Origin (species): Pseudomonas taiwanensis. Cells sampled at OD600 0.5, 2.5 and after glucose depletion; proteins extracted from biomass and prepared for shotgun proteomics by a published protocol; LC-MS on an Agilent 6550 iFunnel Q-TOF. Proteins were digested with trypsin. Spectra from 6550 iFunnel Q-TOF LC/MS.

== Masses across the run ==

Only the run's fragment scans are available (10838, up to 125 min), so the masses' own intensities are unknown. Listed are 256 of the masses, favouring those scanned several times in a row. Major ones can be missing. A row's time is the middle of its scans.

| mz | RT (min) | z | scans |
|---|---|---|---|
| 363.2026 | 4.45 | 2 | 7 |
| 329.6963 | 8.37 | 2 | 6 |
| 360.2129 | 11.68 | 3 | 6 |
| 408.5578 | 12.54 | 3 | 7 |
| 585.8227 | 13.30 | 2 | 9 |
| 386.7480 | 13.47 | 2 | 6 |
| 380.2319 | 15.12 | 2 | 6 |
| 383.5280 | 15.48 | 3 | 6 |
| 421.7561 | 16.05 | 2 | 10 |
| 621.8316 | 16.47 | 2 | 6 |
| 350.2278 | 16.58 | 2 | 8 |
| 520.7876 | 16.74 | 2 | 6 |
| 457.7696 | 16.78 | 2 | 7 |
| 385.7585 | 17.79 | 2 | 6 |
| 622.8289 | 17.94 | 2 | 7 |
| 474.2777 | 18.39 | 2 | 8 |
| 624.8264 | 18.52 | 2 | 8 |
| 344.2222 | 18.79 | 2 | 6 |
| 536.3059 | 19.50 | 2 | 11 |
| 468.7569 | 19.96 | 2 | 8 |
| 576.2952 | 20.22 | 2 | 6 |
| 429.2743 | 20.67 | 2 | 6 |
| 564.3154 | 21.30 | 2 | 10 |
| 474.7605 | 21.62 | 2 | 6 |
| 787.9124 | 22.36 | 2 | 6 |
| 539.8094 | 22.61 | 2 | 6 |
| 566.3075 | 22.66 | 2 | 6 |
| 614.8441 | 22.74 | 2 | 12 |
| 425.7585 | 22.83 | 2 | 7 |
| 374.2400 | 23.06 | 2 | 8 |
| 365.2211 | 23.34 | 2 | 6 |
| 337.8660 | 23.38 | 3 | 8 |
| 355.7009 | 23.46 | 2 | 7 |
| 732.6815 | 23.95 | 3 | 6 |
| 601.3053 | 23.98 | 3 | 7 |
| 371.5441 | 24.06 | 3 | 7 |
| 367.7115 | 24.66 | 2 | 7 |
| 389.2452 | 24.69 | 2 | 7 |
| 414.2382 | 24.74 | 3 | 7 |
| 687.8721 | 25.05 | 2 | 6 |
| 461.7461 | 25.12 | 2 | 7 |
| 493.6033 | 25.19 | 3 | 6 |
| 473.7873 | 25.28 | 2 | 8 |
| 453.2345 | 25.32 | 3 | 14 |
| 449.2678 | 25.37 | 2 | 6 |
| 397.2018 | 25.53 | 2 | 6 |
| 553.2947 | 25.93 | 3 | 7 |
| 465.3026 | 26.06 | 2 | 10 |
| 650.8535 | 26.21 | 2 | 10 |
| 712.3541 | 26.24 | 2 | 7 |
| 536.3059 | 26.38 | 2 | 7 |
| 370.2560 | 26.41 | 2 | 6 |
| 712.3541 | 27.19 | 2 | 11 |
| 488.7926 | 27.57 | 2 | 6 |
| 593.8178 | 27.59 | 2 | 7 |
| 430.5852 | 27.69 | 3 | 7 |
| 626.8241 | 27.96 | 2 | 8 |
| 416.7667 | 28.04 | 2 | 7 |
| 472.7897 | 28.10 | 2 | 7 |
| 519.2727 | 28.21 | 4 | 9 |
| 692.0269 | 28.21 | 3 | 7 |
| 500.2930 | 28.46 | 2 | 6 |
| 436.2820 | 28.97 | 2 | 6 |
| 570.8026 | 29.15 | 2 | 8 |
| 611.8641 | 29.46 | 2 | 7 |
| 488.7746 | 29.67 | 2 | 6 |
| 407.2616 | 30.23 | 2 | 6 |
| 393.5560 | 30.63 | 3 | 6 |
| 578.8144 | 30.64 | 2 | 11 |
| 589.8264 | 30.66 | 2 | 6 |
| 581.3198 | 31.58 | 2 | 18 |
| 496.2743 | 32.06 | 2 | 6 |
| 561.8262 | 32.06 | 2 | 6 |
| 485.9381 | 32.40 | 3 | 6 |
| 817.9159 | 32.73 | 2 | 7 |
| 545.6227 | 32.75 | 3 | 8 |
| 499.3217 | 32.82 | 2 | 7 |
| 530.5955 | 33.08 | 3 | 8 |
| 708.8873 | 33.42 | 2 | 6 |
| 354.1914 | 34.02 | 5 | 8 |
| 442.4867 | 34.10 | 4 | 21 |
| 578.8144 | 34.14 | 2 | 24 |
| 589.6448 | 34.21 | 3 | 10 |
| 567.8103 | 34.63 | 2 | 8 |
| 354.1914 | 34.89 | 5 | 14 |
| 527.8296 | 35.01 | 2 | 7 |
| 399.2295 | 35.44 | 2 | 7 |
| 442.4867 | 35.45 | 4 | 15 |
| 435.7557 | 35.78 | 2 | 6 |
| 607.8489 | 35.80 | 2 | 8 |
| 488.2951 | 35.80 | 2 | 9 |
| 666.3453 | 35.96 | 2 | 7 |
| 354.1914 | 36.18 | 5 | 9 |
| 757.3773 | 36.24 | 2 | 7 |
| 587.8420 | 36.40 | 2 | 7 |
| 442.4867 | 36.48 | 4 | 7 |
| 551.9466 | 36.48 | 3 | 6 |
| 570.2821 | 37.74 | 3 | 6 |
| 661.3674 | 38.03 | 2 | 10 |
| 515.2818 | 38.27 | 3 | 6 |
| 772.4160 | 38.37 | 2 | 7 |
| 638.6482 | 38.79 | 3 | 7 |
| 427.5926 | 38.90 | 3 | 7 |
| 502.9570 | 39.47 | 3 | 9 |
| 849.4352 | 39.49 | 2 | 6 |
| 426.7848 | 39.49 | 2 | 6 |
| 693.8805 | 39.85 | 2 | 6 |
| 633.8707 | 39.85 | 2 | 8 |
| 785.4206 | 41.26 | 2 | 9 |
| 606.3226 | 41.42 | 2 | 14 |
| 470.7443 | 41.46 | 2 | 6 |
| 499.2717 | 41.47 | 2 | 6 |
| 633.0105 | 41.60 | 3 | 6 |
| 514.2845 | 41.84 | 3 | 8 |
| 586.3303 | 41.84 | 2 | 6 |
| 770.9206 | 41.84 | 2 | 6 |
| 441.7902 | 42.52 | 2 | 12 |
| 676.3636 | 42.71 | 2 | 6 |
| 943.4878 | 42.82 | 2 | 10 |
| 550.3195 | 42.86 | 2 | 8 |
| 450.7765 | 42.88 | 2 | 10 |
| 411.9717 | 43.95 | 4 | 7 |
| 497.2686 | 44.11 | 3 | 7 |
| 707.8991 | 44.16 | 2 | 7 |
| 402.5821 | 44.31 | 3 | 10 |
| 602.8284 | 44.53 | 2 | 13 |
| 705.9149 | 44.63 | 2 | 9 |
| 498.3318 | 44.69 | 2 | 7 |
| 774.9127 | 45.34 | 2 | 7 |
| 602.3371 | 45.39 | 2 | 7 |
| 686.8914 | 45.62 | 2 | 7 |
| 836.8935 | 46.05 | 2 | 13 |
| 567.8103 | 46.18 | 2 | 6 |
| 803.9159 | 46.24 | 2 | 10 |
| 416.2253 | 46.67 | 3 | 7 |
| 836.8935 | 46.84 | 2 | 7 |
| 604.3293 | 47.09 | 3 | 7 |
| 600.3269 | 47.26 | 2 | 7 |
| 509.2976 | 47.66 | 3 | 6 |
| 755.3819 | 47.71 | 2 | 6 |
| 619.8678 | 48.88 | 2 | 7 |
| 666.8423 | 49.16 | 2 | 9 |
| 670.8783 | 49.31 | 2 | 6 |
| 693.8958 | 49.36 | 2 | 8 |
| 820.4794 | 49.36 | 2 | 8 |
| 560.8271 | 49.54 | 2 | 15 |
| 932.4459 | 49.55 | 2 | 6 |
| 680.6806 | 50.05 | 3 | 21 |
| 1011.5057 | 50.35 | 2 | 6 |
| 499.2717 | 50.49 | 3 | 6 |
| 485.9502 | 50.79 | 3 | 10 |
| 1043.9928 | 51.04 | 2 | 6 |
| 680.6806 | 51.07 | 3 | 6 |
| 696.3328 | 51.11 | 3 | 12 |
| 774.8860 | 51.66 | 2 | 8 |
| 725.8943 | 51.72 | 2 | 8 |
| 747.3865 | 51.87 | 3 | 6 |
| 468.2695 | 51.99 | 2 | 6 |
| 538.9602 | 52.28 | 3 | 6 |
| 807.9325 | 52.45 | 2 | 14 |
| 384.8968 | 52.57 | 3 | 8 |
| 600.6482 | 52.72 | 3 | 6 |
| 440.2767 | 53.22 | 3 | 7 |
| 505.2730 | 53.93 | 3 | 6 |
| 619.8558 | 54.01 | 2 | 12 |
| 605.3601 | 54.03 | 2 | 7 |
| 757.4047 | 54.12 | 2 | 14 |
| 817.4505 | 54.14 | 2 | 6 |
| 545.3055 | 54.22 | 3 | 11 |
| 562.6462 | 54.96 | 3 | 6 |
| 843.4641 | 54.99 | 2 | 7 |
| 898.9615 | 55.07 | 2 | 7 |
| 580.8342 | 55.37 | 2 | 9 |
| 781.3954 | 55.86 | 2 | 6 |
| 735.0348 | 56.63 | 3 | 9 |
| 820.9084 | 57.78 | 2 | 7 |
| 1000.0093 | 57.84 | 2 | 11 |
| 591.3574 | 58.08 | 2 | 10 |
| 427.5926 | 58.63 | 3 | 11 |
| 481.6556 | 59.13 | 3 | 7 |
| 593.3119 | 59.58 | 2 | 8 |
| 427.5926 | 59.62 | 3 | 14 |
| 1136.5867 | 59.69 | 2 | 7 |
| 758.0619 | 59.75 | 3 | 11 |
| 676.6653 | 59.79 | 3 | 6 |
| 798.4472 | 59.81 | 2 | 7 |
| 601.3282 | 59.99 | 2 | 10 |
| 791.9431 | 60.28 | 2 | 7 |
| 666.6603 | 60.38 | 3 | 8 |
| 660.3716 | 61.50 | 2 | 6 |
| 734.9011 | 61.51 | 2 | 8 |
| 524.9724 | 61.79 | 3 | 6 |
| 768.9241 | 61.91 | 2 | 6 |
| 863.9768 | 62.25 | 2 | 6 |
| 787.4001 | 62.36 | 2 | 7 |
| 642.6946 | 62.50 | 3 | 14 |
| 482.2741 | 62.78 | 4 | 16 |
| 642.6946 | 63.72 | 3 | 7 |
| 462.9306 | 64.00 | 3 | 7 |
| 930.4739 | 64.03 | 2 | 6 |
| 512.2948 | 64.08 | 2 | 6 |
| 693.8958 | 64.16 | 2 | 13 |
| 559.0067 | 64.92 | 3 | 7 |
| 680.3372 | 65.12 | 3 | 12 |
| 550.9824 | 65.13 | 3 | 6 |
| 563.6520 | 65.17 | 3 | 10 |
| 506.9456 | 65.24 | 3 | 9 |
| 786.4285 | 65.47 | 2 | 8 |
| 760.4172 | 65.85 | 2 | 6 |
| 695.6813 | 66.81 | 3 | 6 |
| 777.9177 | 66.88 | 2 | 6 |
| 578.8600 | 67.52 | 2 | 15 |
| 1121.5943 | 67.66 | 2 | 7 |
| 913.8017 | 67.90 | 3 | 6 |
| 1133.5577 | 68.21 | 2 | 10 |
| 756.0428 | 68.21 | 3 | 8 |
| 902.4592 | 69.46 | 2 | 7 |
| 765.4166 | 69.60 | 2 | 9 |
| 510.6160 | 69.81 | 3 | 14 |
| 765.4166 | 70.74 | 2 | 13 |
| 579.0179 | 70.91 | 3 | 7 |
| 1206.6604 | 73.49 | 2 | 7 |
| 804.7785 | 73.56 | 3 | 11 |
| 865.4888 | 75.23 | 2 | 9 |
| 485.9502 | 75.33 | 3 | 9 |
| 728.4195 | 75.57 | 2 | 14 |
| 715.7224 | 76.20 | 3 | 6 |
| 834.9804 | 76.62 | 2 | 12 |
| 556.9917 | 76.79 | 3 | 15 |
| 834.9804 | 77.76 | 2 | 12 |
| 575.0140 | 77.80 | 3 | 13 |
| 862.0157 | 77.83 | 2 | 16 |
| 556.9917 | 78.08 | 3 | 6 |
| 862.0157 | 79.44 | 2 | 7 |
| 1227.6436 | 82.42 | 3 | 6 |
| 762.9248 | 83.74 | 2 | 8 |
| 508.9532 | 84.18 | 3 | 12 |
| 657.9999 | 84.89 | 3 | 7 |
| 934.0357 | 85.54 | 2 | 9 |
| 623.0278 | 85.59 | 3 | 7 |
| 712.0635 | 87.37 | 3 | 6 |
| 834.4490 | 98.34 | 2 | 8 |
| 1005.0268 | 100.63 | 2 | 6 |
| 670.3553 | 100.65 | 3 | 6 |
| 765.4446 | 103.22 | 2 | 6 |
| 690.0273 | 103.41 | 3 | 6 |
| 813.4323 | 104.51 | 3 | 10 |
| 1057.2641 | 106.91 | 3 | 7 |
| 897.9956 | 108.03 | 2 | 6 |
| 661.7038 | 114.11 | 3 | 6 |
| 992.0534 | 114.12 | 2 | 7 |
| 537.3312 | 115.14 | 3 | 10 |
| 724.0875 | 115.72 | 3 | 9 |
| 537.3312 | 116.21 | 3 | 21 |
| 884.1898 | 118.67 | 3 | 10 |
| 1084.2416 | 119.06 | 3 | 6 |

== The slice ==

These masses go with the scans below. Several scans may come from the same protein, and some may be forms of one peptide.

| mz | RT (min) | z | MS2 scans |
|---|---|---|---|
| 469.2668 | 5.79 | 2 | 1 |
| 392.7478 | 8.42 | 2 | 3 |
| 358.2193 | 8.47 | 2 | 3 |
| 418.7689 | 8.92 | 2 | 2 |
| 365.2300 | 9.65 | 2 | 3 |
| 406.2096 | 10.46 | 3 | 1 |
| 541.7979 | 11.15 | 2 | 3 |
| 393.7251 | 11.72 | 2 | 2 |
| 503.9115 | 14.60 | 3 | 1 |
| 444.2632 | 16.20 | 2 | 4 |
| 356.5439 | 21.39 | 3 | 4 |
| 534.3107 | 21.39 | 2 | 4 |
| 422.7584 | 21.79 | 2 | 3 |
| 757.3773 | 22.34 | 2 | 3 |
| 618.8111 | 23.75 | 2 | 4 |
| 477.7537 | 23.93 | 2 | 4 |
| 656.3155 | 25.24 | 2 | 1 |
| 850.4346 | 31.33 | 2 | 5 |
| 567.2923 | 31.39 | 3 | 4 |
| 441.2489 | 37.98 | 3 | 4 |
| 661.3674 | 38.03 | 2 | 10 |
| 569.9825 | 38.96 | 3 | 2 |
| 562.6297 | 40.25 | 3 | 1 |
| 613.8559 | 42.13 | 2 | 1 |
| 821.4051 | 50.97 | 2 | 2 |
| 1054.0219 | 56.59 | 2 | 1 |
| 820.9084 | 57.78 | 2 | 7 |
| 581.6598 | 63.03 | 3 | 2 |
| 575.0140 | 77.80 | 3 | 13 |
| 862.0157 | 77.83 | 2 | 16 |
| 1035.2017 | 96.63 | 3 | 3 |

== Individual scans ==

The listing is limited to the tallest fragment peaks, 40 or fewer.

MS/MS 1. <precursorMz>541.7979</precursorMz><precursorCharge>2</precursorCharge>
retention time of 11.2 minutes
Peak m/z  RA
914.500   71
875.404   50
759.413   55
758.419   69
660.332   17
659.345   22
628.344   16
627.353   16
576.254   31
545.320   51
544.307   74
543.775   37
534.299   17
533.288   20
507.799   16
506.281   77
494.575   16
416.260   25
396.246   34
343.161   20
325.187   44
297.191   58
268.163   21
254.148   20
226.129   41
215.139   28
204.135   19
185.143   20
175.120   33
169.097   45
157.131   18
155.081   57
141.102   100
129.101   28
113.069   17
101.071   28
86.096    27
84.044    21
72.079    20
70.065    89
Best match: APGVVNEQLR 99%
From: Sodium-extruding oxaloacetate decarboxylase subunit alpha (oadA, A0ABR6V6G1)
Fragment ions: immonium P 70.065, immonium V 72.079, immonium E-H2O 84.044, immonium L/I 86.096, immonium Q 101.071, a2 141.102, internal-PG 155.081, b2 169.097, y1 175.120, internal-PGV 254.148, a4 297.191, b4 325.187, internal-VNE 343.161, y3 416.260, y9^2 506.281, precursor-NH3^2 533.288, y5 659.345, y6 758.419, y8 914.500

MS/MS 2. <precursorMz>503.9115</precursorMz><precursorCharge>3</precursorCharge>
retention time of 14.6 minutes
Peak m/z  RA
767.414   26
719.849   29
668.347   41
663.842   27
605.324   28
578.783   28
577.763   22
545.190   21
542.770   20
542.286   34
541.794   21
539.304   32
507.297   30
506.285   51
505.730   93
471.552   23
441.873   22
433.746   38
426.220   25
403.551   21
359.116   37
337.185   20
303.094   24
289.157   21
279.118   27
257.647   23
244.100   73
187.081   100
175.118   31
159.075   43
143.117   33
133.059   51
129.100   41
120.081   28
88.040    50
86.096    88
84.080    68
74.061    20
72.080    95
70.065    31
Best match: ADDQDVVVELHNR 99%
From: NADH-quinone oxidoreductase subunit C/D (nuoC, A0ABR6V1Q7)
Fragment ions: immonium V 72.080, immonium L/I 86.096, immonium D 88.040, a2 159.075, y1 175.118, internal-DDQ 359.116, y10^3 403.551, y3 426.220, y7^2 433.746, y4 539.304, y5 668.347, y12^2 719.849, y6 767.414

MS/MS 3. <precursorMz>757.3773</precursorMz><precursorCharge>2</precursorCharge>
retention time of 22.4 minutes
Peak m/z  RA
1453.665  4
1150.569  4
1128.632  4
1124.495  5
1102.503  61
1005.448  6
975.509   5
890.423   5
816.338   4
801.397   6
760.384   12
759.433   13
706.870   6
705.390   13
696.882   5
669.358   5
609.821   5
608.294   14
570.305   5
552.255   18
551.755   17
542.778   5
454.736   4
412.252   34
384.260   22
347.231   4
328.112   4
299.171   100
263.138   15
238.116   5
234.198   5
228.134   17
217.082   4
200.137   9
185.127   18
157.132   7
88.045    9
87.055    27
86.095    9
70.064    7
Best match: unidentified

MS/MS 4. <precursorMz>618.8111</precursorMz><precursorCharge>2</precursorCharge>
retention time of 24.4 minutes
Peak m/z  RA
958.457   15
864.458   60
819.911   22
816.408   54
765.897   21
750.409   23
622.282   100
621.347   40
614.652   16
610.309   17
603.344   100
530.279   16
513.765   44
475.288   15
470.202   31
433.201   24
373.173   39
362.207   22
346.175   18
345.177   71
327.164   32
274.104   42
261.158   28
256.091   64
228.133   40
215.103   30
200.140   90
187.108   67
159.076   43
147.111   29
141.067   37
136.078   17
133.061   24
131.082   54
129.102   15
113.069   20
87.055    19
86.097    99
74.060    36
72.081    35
Best match: GTDVNFGALTNK 99%
From: Probable malate:quinone oxidoreductase (mqo, A0ABR6V7E6)
Fragment ions: immonium V 72.081, immonium T 74.060, immonium L/I 86.097, immonium N 87.055, y1-H2O 129.102, a2 131.082, b2-H2O 141.067, y1 147.111, b2 159.076, internal-DV-CO 187.108, internal-DV 215.103, b3-H2O 256.091, y2 261.158, b3 274.104, y3-NH3 345.177, y3 362.207, b4 373.173, y4 475.288, y6 603.344, precursor-NH3^2 610.309, y7 750.409, y8 864.458, b10-H2O 958.457

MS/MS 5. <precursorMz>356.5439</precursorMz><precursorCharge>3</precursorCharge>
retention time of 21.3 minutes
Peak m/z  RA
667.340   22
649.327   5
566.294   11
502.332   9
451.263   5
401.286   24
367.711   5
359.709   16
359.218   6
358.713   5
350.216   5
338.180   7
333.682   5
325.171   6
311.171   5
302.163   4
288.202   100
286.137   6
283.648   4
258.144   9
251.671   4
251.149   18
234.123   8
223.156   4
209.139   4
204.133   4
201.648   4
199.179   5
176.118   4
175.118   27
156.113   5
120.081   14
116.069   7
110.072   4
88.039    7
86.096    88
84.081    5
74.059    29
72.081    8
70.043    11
Best match: IHVTDTILR 99%
From: Sodium-extruding oxaloacetate decarboxylase subunit alpha (oadA, A0ABR6V6G1)
Fragment ions: immonium V 72.081, immonium T 74.059, immonium L/I 86.096, immonium D 88.039, immonium H 110.072, y1 175.118, a2 223.156, b2 251.149, y4^2 251.671, b5^2 283.648, y2 288.202, b6-H2O^2 325.171, internal-HVT 338.180, b3 350.216, y6^2 359.709, y3 401.286, b4 451.263, y4 502.332, b5 566.294, b6-H2O 649.327, b6 667.340

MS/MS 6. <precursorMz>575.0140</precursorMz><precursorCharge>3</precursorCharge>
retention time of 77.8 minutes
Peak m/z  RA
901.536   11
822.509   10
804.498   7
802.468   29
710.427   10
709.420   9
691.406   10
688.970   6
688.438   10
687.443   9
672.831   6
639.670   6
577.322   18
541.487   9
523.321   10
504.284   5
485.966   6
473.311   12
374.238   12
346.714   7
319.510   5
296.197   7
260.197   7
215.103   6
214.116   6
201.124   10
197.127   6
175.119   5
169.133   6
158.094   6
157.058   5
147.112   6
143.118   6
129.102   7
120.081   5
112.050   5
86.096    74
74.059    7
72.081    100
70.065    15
Best match: VPVINVSLVDLTVNLK 99%
From: Glyceraldehyde-3-phosphate dehydrogenase (gap, A0ABR6V6I8)
Fragment ions: immonium P 70.065, immonium V 72.081, y1^2 74.059, immonium L/I 86.096, y1-H2O 129.102, y1 147.112, a2 169.133, b2 197.127, internal-SL 201.124, internal-VD 215.103, y2 260.197, b3 296.197, y3 374.238, y4 473.311, b5 523.321, y6 687.443, b7-H2O 691.406, b7 709.420, y7 802.468, b8-H2O 804.498, b8 822.509, y8 901.536

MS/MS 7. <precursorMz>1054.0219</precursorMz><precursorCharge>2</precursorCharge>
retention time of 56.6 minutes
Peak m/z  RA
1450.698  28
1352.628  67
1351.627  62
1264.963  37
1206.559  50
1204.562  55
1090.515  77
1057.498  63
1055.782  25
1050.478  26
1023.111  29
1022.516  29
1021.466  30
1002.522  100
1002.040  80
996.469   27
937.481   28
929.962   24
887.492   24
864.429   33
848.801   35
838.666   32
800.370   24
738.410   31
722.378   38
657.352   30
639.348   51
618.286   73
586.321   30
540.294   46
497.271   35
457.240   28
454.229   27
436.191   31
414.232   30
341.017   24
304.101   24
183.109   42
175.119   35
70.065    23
Best match: VSINTAAVFNPEFVGEAADR 90%
From: Imidazole glycerol phosphate synthase subunit HisF (hisF, A0ABR6V9I3)
Fragment ions: immonium P 70.065, y1 175.119, b4 414.232, b5-H2O 497.271, b6 586.321, y6 618.286, b7-H2O 639.348, b7 657.352, b8-H2O 738.410, y8 864.429, y10 1090.515, y11 1204.562, y12 1351.627, y12 iso1 1352.628, y13 1450.698

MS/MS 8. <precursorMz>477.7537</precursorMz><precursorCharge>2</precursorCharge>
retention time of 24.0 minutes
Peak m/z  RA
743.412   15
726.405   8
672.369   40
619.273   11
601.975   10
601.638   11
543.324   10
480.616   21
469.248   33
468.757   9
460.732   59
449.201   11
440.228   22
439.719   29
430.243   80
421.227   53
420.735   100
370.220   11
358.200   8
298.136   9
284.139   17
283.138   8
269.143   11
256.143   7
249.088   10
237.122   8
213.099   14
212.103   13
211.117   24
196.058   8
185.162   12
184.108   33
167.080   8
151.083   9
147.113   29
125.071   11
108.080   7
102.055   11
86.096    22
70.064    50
Best match: NPAELPWK 99%
From: Glyceraldehyde-3-phosphate dehydrogenase (gap, A0ABR6V6I8)
Fragment ions: immonium P 70.064, immonium L/I 86.096, immonium E 102.055, y1 147.113, a2 184.108, b2 212.103, internal-PW-CO 256.143, b3 283.138, internal-PW 284.139, y7^2 420.735, y3 430.243, precursor-H2O^2 468.757, precursor-NH3^2 469.248, y4 543.324, y5 672.369, y6 743.412

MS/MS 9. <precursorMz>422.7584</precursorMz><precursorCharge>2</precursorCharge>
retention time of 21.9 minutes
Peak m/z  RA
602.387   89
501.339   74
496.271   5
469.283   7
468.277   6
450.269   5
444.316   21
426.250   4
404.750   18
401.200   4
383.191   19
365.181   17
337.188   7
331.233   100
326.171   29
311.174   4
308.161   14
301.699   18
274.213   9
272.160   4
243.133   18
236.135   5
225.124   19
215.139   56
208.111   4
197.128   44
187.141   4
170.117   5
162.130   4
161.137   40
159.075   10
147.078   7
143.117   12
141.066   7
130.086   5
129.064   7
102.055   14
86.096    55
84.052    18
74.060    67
Best match: TLEGLLAK 98%
From: MarR family transcriptional regulator (ICN73_18215, A0A7L9GBP5)
Fragment ions: a1 74.060, immonium L/I 86.096, immonium E 102.055, y1-NH3 130.086, a2 187.141, b2-H2O 197.128, b2 215.139, internal-LE-H2O 225.124, internal-LE 243.133, b3-H2O 326.171, y3 331.233, b4-H2O 383.191, b4 401.200, y4 444.316, b5-H2O 496.271, y5 501.339

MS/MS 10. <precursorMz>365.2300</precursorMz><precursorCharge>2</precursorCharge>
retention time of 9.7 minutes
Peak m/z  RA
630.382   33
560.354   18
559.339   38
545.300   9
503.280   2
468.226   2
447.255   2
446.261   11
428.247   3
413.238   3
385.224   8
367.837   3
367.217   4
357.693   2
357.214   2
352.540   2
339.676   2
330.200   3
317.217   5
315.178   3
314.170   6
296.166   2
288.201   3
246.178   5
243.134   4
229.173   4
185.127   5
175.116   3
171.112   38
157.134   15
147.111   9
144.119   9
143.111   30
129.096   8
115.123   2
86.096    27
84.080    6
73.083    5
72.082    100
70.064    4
Best match: VAIEAVK 90%
From: Sodium-extruding oxaloacetate decarboxylase subunit alpha (oadA, A0ABR6V6G1)
Fragment ions: immonium V 72.082, immonium K-NH3 84.080, immonium L/I 86.096, y1 147.111, internal-AI-CO 157.134, b2 171.112, internal-AI 185.127, internal-IE 243.134, y2 246.178, internal-AIE 314.170, y3 317.217, b4 413.238, y4-H2O 428.247, y4 446.261, y5 559.339, y6 630.382

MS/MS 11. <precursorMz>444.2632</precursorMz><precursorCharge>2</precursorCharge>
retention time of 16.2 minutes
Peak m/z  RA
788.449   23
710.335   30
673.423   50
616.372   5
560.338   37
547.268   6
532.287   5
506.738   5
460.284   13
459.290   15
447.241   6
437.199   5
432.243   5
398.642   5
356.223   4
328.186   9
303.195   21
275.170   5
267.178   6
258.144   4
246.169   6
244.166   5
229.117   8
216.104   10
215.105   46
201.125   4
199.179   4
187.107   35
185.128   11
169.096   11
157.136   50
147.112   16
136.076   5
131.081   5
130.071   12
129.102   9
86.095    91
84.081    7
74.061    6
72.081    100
Best match: VDITGVGVK 99%
From: Sodium-extruding oxaloacetate decarboxylase subunit alpha (oadA, A0ABR6V6G1)
Fragment ions: immonium V 72.081, immonium T 74.061, immonium K-NH3 84.081, immonium L/I 86.095, y1-H2O 129.102, y1 147.112, a2 187.107, internal-DI-CO 201.125, b2 215.105, internal-DI 229.117, internal-TGV 258.144, b3 328.186, y5 459.290, y6 560.338, y7 673.423, y8 788.449

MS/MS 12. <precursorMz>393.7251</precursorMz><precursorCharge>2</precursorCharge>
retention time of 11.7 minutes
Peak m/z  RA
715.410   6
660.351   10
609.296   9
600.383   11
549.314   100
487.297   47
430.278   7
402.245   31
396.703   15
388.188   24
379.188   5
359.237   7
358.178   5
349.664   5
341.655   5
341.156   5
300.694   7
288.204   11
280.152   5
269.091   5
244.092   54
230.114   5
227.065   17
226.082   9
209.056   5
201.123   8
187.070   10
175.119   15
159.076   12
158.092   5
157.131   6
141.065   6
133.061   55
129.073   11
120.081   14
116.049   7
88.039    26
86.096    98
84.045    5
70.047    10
Best match: ADIGALAR 99%
From: Sodium-extruding oxaloacetate decarboxylase subunit alpha (oadA, A0ABR6V6G1)
Fragment ions: immonium L/I 86.096, immonium D 88.039, y1-NH3 158.092, a2 159.076, y1 175.119, b2 187.070, y6^2 300.694, y3 359.237, y4 430.278, y5 487.297, y6 600.383, y7 715.410

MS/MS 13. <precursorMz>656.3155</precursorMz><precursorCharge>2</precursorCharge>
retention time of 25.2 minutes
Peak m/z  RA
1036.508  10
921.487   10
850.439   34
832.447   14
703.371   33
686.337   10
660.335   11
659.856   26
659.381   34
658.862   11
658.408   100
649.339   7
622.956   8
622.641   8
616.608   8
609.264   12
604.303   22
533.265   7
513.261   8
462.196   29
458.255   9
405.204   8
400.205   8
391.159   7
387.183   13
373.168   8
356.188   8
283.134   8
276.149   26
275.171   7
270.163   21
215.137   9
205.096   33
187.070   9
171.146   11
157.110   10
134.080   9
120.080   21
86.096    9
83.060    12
Best match: FGADAFVAQETR 99%
From: NADH-quinone oxidoreductase subunit C/D (nuoC, A0ABR6V1Q7)
Fragment ions: immonium F 120.080, b2 205.096, b4 391.159, y3 405.204, b5 462.196, y4 533.265, y5 604.303, b6 609.264, y6-NH3 686.337, y6 703.371, y7 850.439, y9 1036.508

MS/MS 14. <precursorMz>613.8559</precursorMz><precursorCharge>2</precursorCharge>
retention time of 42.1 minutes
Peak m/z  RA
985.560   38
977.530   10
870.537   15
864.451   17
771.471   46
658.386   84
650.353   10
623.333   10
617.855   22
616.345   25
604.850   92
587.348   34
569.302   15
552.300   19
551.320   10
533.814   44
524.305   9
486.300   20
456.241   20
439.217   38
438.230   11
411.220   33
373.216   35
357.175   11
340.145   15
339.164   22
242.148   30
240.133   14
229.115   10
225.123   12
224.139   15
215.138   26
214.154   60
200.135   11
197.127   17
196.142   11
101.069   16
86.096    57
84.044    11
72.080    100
Best match: QIDVLATLPTR 99%
From: Large ribosomal subunit protein uL10 (rplJ, A0ABR6VEK3)
Fragment ions: immonium V 72.080, immonium Q-NH3 84.044, immonium L/I 86.096, a1 101.069, internal-TL-H2O 197.127, a2 214.154, internal-TL 215.138, b2-H2O 224.139, b2-NH3 225.123, internal-ID 229.115, b2 242.148, b3-H2O 339.164, b3-NH3 340.145, b3 357.175, y3 373.216, b4-H2O 438.230, b4-NH3 439.217, b4 456.241, y4 486.300, b5-H2O 551.320, b5-NH3 552.300, y5 587.348, precursor-H2O^2 604.850, b6-NH3 623.333, y6 658.386, y7 771.471, y8 870.537, y9 985.560

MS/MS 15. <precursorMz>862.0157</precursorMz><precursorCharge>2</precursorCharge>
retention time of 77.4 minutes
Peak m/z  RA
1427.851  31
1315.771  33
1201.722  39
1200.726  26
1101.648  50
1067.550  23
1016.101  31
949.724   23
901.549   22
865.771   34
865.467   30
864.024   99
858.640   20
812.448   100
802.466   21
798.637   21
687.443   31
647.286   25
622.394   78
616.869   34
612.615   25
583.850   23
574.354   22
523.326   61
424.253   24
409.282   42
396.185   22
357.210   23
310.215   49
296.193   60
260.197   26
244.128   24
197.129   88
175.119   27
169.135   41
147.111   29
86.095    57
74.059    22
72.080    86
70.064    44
The same neutral mass as scan 6, at another charge and at about the same time. Shared peaks include scan 6's b2, b3, b5, y1, y2, y6, y7 and y8.
Best match: VPVINVSLVDLTVNLK 99%
From: Glyceraldehyde-3-phosphate dehydrogenase (gap, A0ABR6V6I8)
Fragment ions: immonium P 70.064, immonium V 72.080, immonium T 74.059, immonium L/I 86.095, y1 147.111, a2 169.135, b2 197.129, y2 260.197, b3 296.193, internal-PVI 310.215, y3-NH3 357.210, b4 409.282, internal-PVIN 424.253, b5 523.326, y5 574.354, b6 622.394, y6 687.443, y7 802.466, y8 901.549, y10 1101.648, y11 1200.726, y13 1427.851

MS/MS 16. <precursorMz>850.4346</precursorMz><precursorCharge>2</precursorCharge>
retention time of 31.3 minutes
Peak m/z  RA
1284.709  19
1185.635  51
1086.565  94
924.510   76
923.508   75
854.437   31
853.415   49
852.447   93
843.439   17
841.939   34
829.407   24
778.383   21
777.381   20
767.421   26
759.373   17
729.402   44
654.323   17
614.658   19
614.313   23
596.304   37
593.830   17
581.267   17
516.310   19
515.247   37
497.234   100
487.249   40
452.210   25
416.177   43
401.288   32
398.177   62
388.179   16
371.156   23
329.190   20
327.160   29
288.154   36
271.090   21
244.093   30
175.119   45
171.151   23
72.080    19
Best match: GADATVVYGVNHDILR 99%
From: Glyceraldehyde-3-phosphate dehydrogenase (gap, A0ABR6V6I8)
Fragment ions: immonium V 72.080, y1 175.119, b3 244.093, y3 401.288, b5 416.177, a6 487.249, b6-H2O 497.234, b6 515.247, y4 516.310, b7-H2O 596.304, b7 614.313, b8-H2O 759.373, y6 767.421, b8 777.381, precursor-NH3^2 841.939, y8 923.508, y8 iso1 924.510, y9 1086.565, y10 1185.635, y11 1284.709

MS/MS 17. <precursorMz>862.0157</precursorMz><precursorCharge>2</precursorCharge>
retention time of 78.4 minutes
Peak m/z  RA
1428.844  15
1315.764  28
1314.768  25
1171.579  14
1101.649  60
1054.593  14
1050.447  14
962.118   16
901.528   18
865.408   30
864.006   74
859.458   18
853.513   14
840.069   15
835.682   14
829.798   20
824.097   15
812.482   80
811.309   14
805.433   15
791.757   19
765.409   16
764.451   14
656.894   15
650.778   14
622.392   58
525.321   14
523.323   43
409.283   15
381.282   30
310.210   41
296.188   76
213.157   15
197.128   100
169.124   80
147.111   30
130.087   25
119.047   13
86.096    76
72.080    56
The same precursor as scan 15. Shared peaks include that scan's b2, b4, b5, b6, y1, y8 and y10.
Best match: VPVINVSLVDLTVNLK 90%
From: Glyceraldehyde-3-phosphate dehydrogenase (gap, A0ABR6V6I8)
Fragment ions: immonium V 72.080, immonium L/I 86.096, y1-NH3 130.087, y1 147.111, b2 197.128, internal-VI 213.157, internal-PVI 310.210, b4 409.283, b5 523.323, b6 622.392, y15^2 812.482, precursor-NH3^2 853.513, y8 901.528, y10 1101.649, y12 1314.768, y12 iso1 1315.764

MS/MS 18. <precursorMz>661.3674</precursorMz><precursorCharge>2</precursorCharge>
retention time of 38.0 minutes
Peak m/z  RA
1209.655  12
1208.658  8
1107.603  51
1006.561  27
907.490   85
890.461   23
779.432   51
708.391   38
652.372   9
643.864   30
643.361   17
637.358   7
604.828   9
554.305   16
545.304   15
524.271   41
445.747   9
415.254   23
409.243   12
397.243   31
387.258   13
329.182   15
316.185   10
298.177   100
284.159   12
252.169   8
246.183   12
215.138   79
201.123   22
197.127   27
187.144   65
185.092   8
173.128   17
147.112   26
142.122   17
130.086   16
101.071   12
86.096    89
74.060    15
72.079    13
Best match: ITTVQAAIDYVK 99%
From: Acyl carrier protein (acpP, A0A7L9G996)
Fragment ions: immonium V 72.079, immonium T 74.060, immonium L/I 86.096, immonium Q 101.071, y1-NH3 130.086, y1 147.112, internal-TV-CO 173.128, a2 187.144, b2-H2O 197.127, internal-TV 201.123, b2 215.138, y2 246.183, b3-H2O 298.177, b3 316.185, internal-TVQ 329.182, a4 387.258, b4-H2O 397.243, y3 409.243, b4 415.254, y4 524.271, y10-H2O^2 545.304, y10^2 554.305, y11^2 604.828, y5 637.358, precursor-H2O^2 652.372, y6 708.391, y7 779.432, y8-NH3 890.461, y8 907.490, y9 1006.561, y10 1107.603, y11 1208.658, y11 iso1 1209.655

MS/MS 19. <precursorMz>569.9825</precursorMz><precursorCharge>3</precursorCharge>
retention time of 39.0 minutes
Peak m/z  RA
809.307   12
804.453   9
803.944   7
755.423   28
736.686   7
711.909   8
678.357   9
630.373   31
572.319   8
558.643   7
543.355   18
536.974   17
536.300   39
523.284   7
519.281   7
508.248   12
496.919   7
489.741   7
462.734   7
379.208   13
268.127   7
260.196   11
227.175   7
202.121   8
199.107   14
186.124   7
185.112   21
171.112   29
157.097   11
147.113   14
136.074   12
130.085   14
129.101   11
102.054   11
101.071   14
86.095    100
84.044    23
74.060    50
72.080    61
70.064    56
Best match: TPSYPHLQQIPSVIK 99%
From: NADH-quinone oxidoreductase subunit C/D (nuoC, A0ABR6V1Q7)
Fragment ions: immonium P 70.064, immonium V 72.080, y1^2 74.060, immonium Q-NH3 84.044, immonium L/I 86.095, immonium Q 101.071, y1-H2O 129.101, y1-NH3 130.085, immonium Y 136.074, y1 147.113, a2 171.112, b2 199.107, y2 260.196, b3-H2O 268.127, internal-HLQ 379.208, b8^2 462.734, y14^3 536.300, y5 543.355, y11^2 630.373, y12^2 711.909, y13^2 755.423, y14^2 803.944, y14^2 iso1 804.453

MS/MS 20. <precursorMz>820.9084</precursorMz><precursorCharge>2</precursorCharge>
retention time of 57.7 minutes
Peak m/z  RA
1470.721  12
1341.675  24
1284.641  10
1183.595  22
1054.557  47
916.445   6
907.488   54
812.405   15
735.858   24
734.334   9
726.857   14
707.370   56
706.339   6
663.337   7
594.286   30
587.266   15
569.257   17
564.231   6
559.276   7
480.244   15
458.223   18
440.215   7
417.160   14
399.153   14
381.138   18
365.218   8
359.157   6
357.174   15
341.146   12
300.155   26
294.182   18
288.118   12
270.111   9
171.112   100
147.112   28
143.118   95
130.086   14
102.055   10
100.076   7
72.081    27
Best match: AVEGTEFSILNDAFK 99%
From: Large ribosomal subunit protein uL10 (rplJ, A0ABR6VEK3)
Fragment ions: immonium V 72.081, immonium E 102.055, y1-NH3 130.086, a2 143.118, y1 147.112, b2 171.112, internal-EGT 288.118, y2 294.182, b3 300.155, b4 357.174, y3 365.218, internal-EGTE 417.160, b5-H2O 440.215, b5 458.223, y4 480.244, b6-H2O 569.257, b6 587.266, y5 594.286, a7 706.339, y6 707.370, y13-H2O^2 726.857, b7 734.334, y13^2 735.858, precursor-NH3^2 812.405, y8 907.488, b9-H2O 916.445, y9 1054.557, y10 1183.595, y11 1284.641, y12 1341.675, y13 1470.721

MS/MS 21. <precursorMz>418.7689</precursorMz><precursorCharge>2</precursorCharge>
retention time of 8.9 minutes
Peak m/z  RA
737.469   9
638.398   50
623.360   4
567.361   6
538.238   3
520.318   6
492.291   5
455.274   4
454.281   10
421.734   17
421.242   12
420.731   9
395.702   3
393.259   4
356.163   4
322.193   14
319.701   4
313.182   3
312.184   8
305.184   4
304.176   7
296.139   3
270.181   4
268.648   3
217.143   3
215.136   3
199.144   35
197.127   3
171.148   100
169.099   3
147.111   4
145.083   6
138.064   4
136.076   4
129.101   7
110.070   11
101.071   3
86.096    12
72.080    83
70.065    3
Best match: VVAIHVAK 99%
From: Sodium-extruding oxaloacetate decarboxylase subunit alpha (oadA, A0ABR6V6G1)
Fragment ions: immonium V 72.080, immonium L/I 86.096, immonium H 110.070, y1-H2O 129.101, y1 147.111, a2 171.148, b2 199.144, b3 270.181, y6^2 319.701, y4 454.281, b5 520.318, y5 567.361, y6 638.398, y7 737.469

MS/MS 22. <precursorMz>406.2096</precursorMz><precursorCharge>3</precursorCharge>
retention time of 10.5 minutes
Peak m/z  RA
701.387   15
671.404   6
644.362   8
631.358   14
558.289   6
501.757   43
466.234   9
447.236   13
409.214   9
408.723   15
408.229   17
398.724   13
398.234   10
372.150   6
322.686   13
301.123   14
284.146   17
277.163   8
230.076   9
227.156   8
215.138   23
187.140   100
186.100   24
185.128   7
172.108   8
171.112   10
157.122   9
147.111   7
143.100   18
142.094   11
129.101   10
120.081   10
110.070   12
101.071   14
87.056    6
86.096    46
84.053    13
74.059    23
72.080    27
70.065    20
Best match: TLANDAALYHK 90%
From: Probable malate:quinone oxidoreductase (mqo, A0ABR6V7E6)
Fragment ions: y1^2 74.059, immonium L/I 86.096, immonium N 87.056, immonium H 110.070, y1-H2O 129.101, y1 147.111, b2 215.138, internal-ANDA 372.150, y7^2 409.214, y3 447.236, y8^2 466.234, y9^2 501.757, y10^2 558.289, y5 631.358

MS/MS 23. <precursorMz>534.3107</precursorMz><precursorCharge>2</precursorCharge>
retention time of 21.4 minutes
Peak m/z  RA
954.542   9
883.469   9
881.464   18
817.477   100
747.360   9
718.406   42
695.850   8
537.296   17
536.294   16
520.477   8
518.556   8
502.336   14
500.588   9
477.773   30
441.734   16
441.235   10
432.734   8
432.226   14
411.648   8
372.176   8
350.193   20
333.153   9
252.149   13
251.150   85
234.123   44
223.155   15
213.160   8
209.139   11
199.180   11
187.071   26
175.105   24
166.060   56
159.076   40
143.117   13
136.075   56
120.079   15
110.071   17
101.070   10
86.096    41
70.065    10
Best match: IHVTDTILR 99%
From: Sodium-extruding oxaloacetate decarboxylase subunit alpha (oadA, A0ABR6V6G1)
Fragment ions: immonium L/I 86.096, immonium H 110.071, a2 223.155, b2 251.150, y8^2 477.773, y4 502.336, y6 718.406, y7 817.477, y8 954.542

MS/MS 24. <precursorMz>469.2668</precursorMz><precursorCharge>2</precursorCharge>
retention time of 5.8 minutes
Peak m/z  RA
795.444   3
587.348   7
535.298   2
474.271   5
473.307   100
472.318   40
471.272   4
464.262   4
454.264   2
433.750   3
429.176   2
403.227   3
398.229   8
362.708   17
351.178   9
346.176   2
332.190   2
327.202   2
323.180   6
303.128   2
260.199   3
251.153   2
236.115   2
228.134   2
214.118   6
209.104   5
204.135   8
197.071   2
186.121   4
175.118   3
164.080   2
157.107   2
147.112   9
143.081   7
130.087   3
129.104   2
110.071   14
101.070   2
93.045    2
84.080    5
Best match: AAAHLAAGAGK 90%
From: Glyceraldehyde-3-phosphate dehydrogenase (gap, A0ABR6V6I8)
Fragment ions: immonium K-NH3 84.080, immonium H 110.071, y1-H2O 129.104, y1-NH3 130.087, b2 143.081, y1 147.112, a3 186.121, y2 204.135, b3 214.118, b8-H2O^2 323.180, y4 332.190, b4 351.178, y8^2 362.708, y9^2 398.229, y5 403.227, y10^2 433.750, b5 464.262, y6 474.271, b6 535.298, y7 587.348, y9 795.444

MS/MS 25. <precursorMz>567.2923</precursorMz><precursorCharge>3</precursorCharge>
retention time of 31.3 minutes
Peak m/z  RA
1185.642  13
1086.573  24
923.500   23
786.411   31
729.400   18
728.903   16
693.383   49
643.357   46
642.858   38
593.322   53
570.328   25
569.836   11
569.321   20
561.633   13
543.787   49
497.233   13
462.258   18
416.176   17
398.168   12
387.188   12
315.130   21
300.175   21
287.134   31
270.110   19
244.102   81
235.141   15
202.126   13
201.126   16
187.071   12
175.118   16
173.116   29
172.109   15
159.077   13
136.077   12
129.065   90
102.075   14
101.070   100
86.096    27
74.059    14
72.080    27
The same neutral mass as scan 16, at another charge and at about the same time. Recurring here: that scan's b5, y1, y8, y9 and y10.
Best match: GADATVVYGVNHDILR 99%
From: Glyceraldehyde-3-phosphate dehydrogenase (gap, A0ABR6V6I8)
Fragment ions: immonium V 72.080, immonium T 74.059, immonium L/I 86.096, a2 101.070, a2 iso1 102.075, b2 129.065, immonium Y 136.077, internal-AD-CO 159.077, y1 175.118, internal-AD 187.071, a4 287.134, b4 315.130, internal-DATV 387.188, b5-H2O 398.168, b5 416.176, y8^2 462.258, b6-H2O 497.233, y9^2 543.787, precursor-NH3^3 561.633, y10^2 593.322, y11^2 642.858, y11^2 iso1 643.357, y12^2 693.383, y13^2 728.903, y13^2 iso1 729.400, y14^2 786.411, y8 923.500, y9 1086.573, y10 1185.642

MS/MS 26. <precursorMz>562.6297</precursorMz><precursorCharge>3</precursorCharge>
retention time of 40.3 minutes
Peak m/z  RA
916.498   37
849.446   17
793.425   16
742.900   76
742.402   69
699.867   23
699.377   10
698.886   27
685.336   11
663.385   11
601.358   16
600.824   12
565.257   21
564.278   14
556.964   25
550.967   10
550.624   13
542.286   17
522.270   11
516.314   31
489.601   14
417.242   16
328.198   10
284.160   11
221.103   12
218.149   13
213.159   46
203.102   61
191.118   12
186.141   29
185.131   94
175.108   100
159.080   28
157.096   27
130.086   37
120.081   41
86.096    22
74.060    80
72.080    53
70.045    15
Best match: TTSPVHTIDAFVAQAK 99%
From: Sodium-extruding oxaloacetate decarboxylase subunit alpha (oadA, A0ABR6V6G1)
Fragment ions: immonium V 72.080, y1^2 74.060, immonium L/I 86.096, immonium F 120.081, y1-NH3 130.086, a2 175.108, b2 203.102, y2 218.149, internal-SPV 284.160, y3-H2O 328.198, y4 417.242, y5 516.314, precursor-NH3^3 556.964, y11^2 600.824, y6 663.385, y13^2 698.886, y14^2 742.402, y14^2 iso1 742.900, y8 849.446

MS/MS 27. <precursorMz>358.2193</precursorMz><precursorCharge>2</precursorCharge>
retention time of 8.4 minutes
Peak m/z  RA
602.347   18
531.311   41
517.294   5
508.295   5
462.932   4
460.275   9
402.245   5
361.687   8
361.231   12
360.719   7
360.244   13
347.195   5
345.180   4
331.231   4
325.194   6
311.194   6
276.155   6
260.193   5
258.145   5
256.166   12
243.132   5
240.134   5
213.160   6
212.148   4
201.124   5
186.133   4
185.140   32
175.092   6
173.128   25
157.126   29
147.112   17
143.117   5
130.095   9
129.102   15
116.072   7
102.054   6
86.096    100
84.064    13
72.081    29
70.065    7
Best match: LAALAEK 99%
From: Orotidine 5'-phosphate decarboxylase (pyrF, A0A7L9G987)
Fragment ions: immonium L/I 86.096, immonium E 102.054, y1-H2O 129.102, y1 147.112, b3 256.166, y2-H2O 258.145, y2 276.155, y3 347.195, y4 460.275, y5 531.311, y6 602.347

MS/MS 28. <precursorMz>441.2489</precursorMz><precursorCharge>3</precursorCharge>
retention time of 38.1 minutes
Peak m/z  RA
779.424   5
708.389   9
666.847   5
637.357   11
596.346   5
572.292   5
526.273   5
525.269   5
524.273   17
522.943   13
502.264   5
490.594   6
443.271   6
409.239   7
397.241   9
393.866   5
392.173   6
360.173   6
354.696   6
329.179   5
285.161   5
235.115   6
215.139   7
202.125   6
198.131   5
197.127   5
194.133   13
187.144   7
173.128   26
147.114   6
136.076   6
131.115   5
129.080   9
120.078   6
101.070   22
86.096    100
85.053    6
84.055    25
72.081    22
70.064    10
The same neutral mass as scan 18, in a different charge state and at about the same time. The peaks in common include that scan's b2, y1, y3, y4, y5, y6 and y7.
Best match: ITTVQAAIDYVK 99%
From: Acyl carrier protein (acpP, A0A7L9G996)
Fragment ions: immonium V 72.081, immonium L/I 86.096, immonium Q 101.070, immonium Y 136.076, y1 147.114, a2 187.144, b2-H2O 197.127, b2 215.139, internal-TVQ 329.179, y6^2 354.696, b4-H2O 397.241, y3 409.239, y4 524.273, b6-H2O 596.346, y5 637.357, y6 708.389, y7 779.424

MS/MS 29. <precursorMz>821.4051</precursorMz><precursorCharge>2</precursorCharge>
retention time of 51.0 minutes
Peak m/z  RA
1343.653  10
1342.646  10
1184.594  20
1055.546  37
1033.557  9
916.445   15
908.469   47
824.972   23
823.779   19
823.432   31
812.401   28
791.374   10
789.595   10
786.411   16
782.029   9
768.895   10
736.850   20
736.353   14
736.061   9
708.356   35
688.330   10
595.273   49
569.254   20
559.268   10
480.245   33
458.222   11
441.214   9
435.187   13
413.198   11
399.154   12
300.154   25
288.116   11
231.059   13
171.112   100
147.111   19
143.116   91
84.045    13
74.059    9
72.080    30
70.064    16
Against scan 20, this peptide measures about 0.99 Da heavier. The peaks in common include scan 20's b2, b3, b5, y1 and y4. Moved by the same mass: that scan's y5 to 595.273, y6 to 708.356, y8 to 908.469, y9 to 1055.546, y10 to 1184.594.
Best match: AVEGTEFSILN(+0.98)DAFK 99%
From: Large ribosomal subunit protein uL10 (rplJ, A0ABR6VEK3)
Fragment ions: immonium V 72.080, immonium T 74.059, immonium E-H2O 84.045, a2 143.116, y1 147.111, b2 171.112, internal-N(+0.98)D 231.059, internal-EGT 288.116, b3 300.154, internal-GTEF 435.187, b5 458.222, y4 480.245, b6-H2O 569.254, y5 595.273, y6 708.356, y13^2 736.353, y13^2 iso1 736.850, precursor-H2O^2 812.401, y8 908.469, b9-H2O 916.445, y9 1055.546, y10 1184.594, y12 1342.646, y12 iso1 1343.653

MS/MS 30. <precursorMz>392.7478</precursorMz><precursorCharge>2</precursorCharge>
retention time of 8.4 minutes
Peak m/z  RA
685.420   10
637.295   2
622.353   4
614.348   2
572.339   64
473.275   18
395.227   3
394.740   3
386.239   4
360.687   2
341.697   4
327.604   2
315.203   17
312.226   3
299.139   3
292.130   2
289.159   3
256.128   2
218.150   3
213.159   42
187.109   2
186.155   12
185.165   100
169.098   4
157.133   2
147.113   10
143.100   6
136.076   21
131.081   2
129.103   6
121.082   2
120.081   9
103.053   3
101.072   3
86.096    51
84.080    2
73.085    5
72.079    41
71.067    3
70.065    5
Best match: VIVSAPAK 99%
From: Glyceraldehyde-3-phosphate dehydrogenase (gap, A0ABR6V6I8)
Fragment ions: immonium P 70.065, immonium V 72.079, immonium K-NH3 84.080, immonium L/I 86.096, y1-H2O 129.103, y1 147.113, internal-AP 169.098, a2 185.165, internal-VS 187.109, b2 213.159, y2 218.150, internal-SAP 256.128, b3 312.226, y3 315.203, y4 386.239, y5 473.275, y6 572.339, y7 685.420

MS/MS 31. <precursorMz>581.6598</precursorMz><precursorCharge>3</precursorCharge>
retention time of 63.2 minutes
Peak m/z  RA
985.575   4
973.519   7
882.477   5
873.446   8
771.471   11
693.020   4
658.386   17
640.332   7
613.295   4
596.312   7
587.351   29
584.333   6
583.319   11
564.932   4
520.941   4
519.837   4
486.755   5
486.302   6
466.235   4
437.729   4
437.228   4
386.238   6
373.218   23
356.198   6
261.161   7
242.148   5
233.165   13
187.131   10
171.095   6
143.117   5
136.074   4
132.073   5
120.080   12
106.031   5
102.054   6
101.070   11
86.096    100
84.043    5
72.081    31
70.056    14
Best match: FLAANQIDVLATLPTR 50%; or FIAANQIDVLATLPTR 50%
From: Large ribosomal subunit protein uL10 (rplJ, A0ABR6VEK3)
Fragment ions (first sequence): immonium V 72.081, immonium Q-NH3 84.043, immonium L/I 86.096, immonium Q 101.070, immonium F 120.080, a2 233.165, internal-QI 242.148, b2 261.161, y3 373.218, y7^2 386.238, y4 486.302, y5 587.351, y6 658.386, y7 771.471, b8 873.446, y9 985.575

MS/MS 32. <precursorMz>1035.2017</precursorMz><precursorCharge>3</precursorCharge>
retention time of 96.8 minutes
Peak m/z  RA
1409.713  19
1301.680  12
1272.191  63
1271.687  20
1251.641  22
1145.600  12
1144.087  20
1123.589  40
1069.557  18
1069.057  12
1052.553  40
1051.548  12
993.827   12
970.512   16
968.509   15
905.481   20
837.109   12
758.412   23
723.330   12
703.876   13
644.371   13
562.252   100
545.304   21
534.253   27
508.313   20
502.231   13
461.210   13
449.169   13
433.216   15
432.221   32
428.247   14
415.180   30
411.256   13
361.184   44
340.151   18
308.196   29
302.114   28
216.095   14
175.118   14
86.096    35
Best match: EDLGFPPLVTPTSQIVGTQAFFNVLAGER 99%
From: Sodium-extruding oxaloacetate decarboxylase subunit alpha (oadA, A0ABR6V6G1)
Fragment ions: immonium L/I 86.096, y1 175.118, internal-PPL 308.196, b3-H2O 340.151, y3 361.184, b4 415.180, internal-SQIV 428.247, y4 432.221, internal-PPLVT 508.313, a5 534.253, y5 545.304, b5 562.252, y6 644.371, y7 758.412, y8 905.481, b9 968.509, b10-H2O 1051.548, y9 1052.553, b10 1069.557, y10 1123.589, y11 1251.641, y24^2 1271.687, y13 1409.713

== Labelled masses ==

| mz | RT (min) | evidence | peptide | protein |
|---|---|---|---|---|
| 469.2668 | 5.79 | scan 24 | AAAHLAAGAGK | gap |
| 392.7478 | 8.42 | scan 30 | VIVSAPAK | gap |
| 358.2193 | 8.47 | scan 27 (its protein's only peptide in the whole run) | LAALAEK | pyrF (rests on one peptide) |
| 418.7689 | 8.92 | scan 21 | VVAIHVAK | oadA |
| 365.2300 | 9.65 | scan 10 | VAIEAVK | oadA |
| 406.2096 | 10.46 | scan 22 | TLANDAALYHK | mqo |
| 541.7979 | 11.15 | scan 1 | APGVVNEQLR | oadA |
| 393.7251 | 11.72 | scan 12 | ADIGALAR | oadA |
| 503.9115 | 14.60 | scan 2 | ADDQDVVVELHNR | nuoC |
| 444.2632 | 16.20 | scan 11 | VDITGVGVK | oadA |
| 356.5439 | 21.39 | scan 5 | IHVTDTILR | oadA |
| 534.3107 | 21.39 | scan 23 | IHVTDTILR | oadA |
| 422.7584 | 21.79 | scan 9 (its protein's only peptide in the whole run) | TLEGLLAK | MarR family transcriptional regulator (A0A7L9GBP5) (rests on one peptide) |
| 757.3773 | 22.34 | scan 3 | not assigned | - |
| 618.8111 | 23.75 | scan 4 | GTDVNFGALTNK | mqo |
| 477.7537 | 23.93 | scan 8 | NPAELPWK | gap |
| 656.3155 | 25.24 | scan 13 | FGADAFVAQETR | nuoC |
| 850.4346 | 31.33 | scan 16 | GADATVVYGVNHDILR | gap |
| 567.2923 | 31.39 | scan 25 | GADATVVYGVNHDILR | gap |
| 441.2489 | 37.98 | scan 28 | ITTVQAAIDYVK | acpP |
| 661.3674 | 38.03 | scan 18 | ITTVQAAIDYVK | acpP |
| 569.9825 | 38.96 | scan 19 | TPSYPHLQQIPSVIK | nuoC |
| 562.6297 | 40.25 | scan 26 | TTSPVHTIDAFVAQAK | oadA |
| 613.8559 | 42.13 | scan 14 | QIDVLATLPTR | rplJ |
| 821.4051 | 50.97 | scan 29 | AVEGTEFSILN(+0.98)DAFK | rplJ |
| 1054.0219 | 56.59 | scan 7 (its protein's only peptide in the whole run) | VSINTAAVFNPEFVGEAADR | hisF (rests on one peptide) |
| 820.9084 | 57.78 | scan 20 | AVEGTEFSILNDAFK | rplJ |
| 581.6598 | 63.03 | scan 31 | FLAANQIDVLATLPTR (I or L uncertain) | rplJ |
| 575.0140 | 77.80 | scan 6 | VPVINVSLVDLTVNLK | gap |
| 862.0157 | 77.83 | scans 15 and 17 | VPVINVSLVDLTVNLK | gap |
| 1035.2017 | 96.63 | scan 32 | EDLGFPPLVTPTSQIVGTQAFFNVLAGER | oadA |

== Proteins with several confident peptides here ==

- Scans 1, 5, 10, 11, 12, 21, 23, 26 and 32: 8 peptides of Sodium-extruding oxaloacetate decarboxylase subunit alpha (oadA, A0ABR6V6G1). These scans cover residues 5-13, 128-134, 147-162, 330-358, 377-386, 413-420, 484-492 and 580-587 of its 602 residues.
- Scans 2, 13 and 19: 3 peptides of NADH-quinone oxidoreductase subunit C/D (nuoC, A0ABR6V1Q7). These scans cover residues 14-38 and 556-570 of its 593 residues.
- Scans 4 and 22: 2 peptides of Probable malate:quinone oxidoreductase (mqo, A0ABR6V7E6). These scans cover residues 178-189 and 470-480 of its 501 residues.
- Scans 6, 8, 15, 16, 17, 24, 25 and 30: 5 peptides of Glyceraldehyde-3-phosphate dehydrogenase (gap, A0ABR6V6I8). These scans cover residues 82-89, 109-143 and 236-251 of its 333 residues.
- Scans 14, 20, 29 and 31: 3 peptides of Large ribosomal subunit protein uL10 (rplJ, A0ABR6VEK3). These scans cover residues 63-77 and 117-132 of its 166 residues.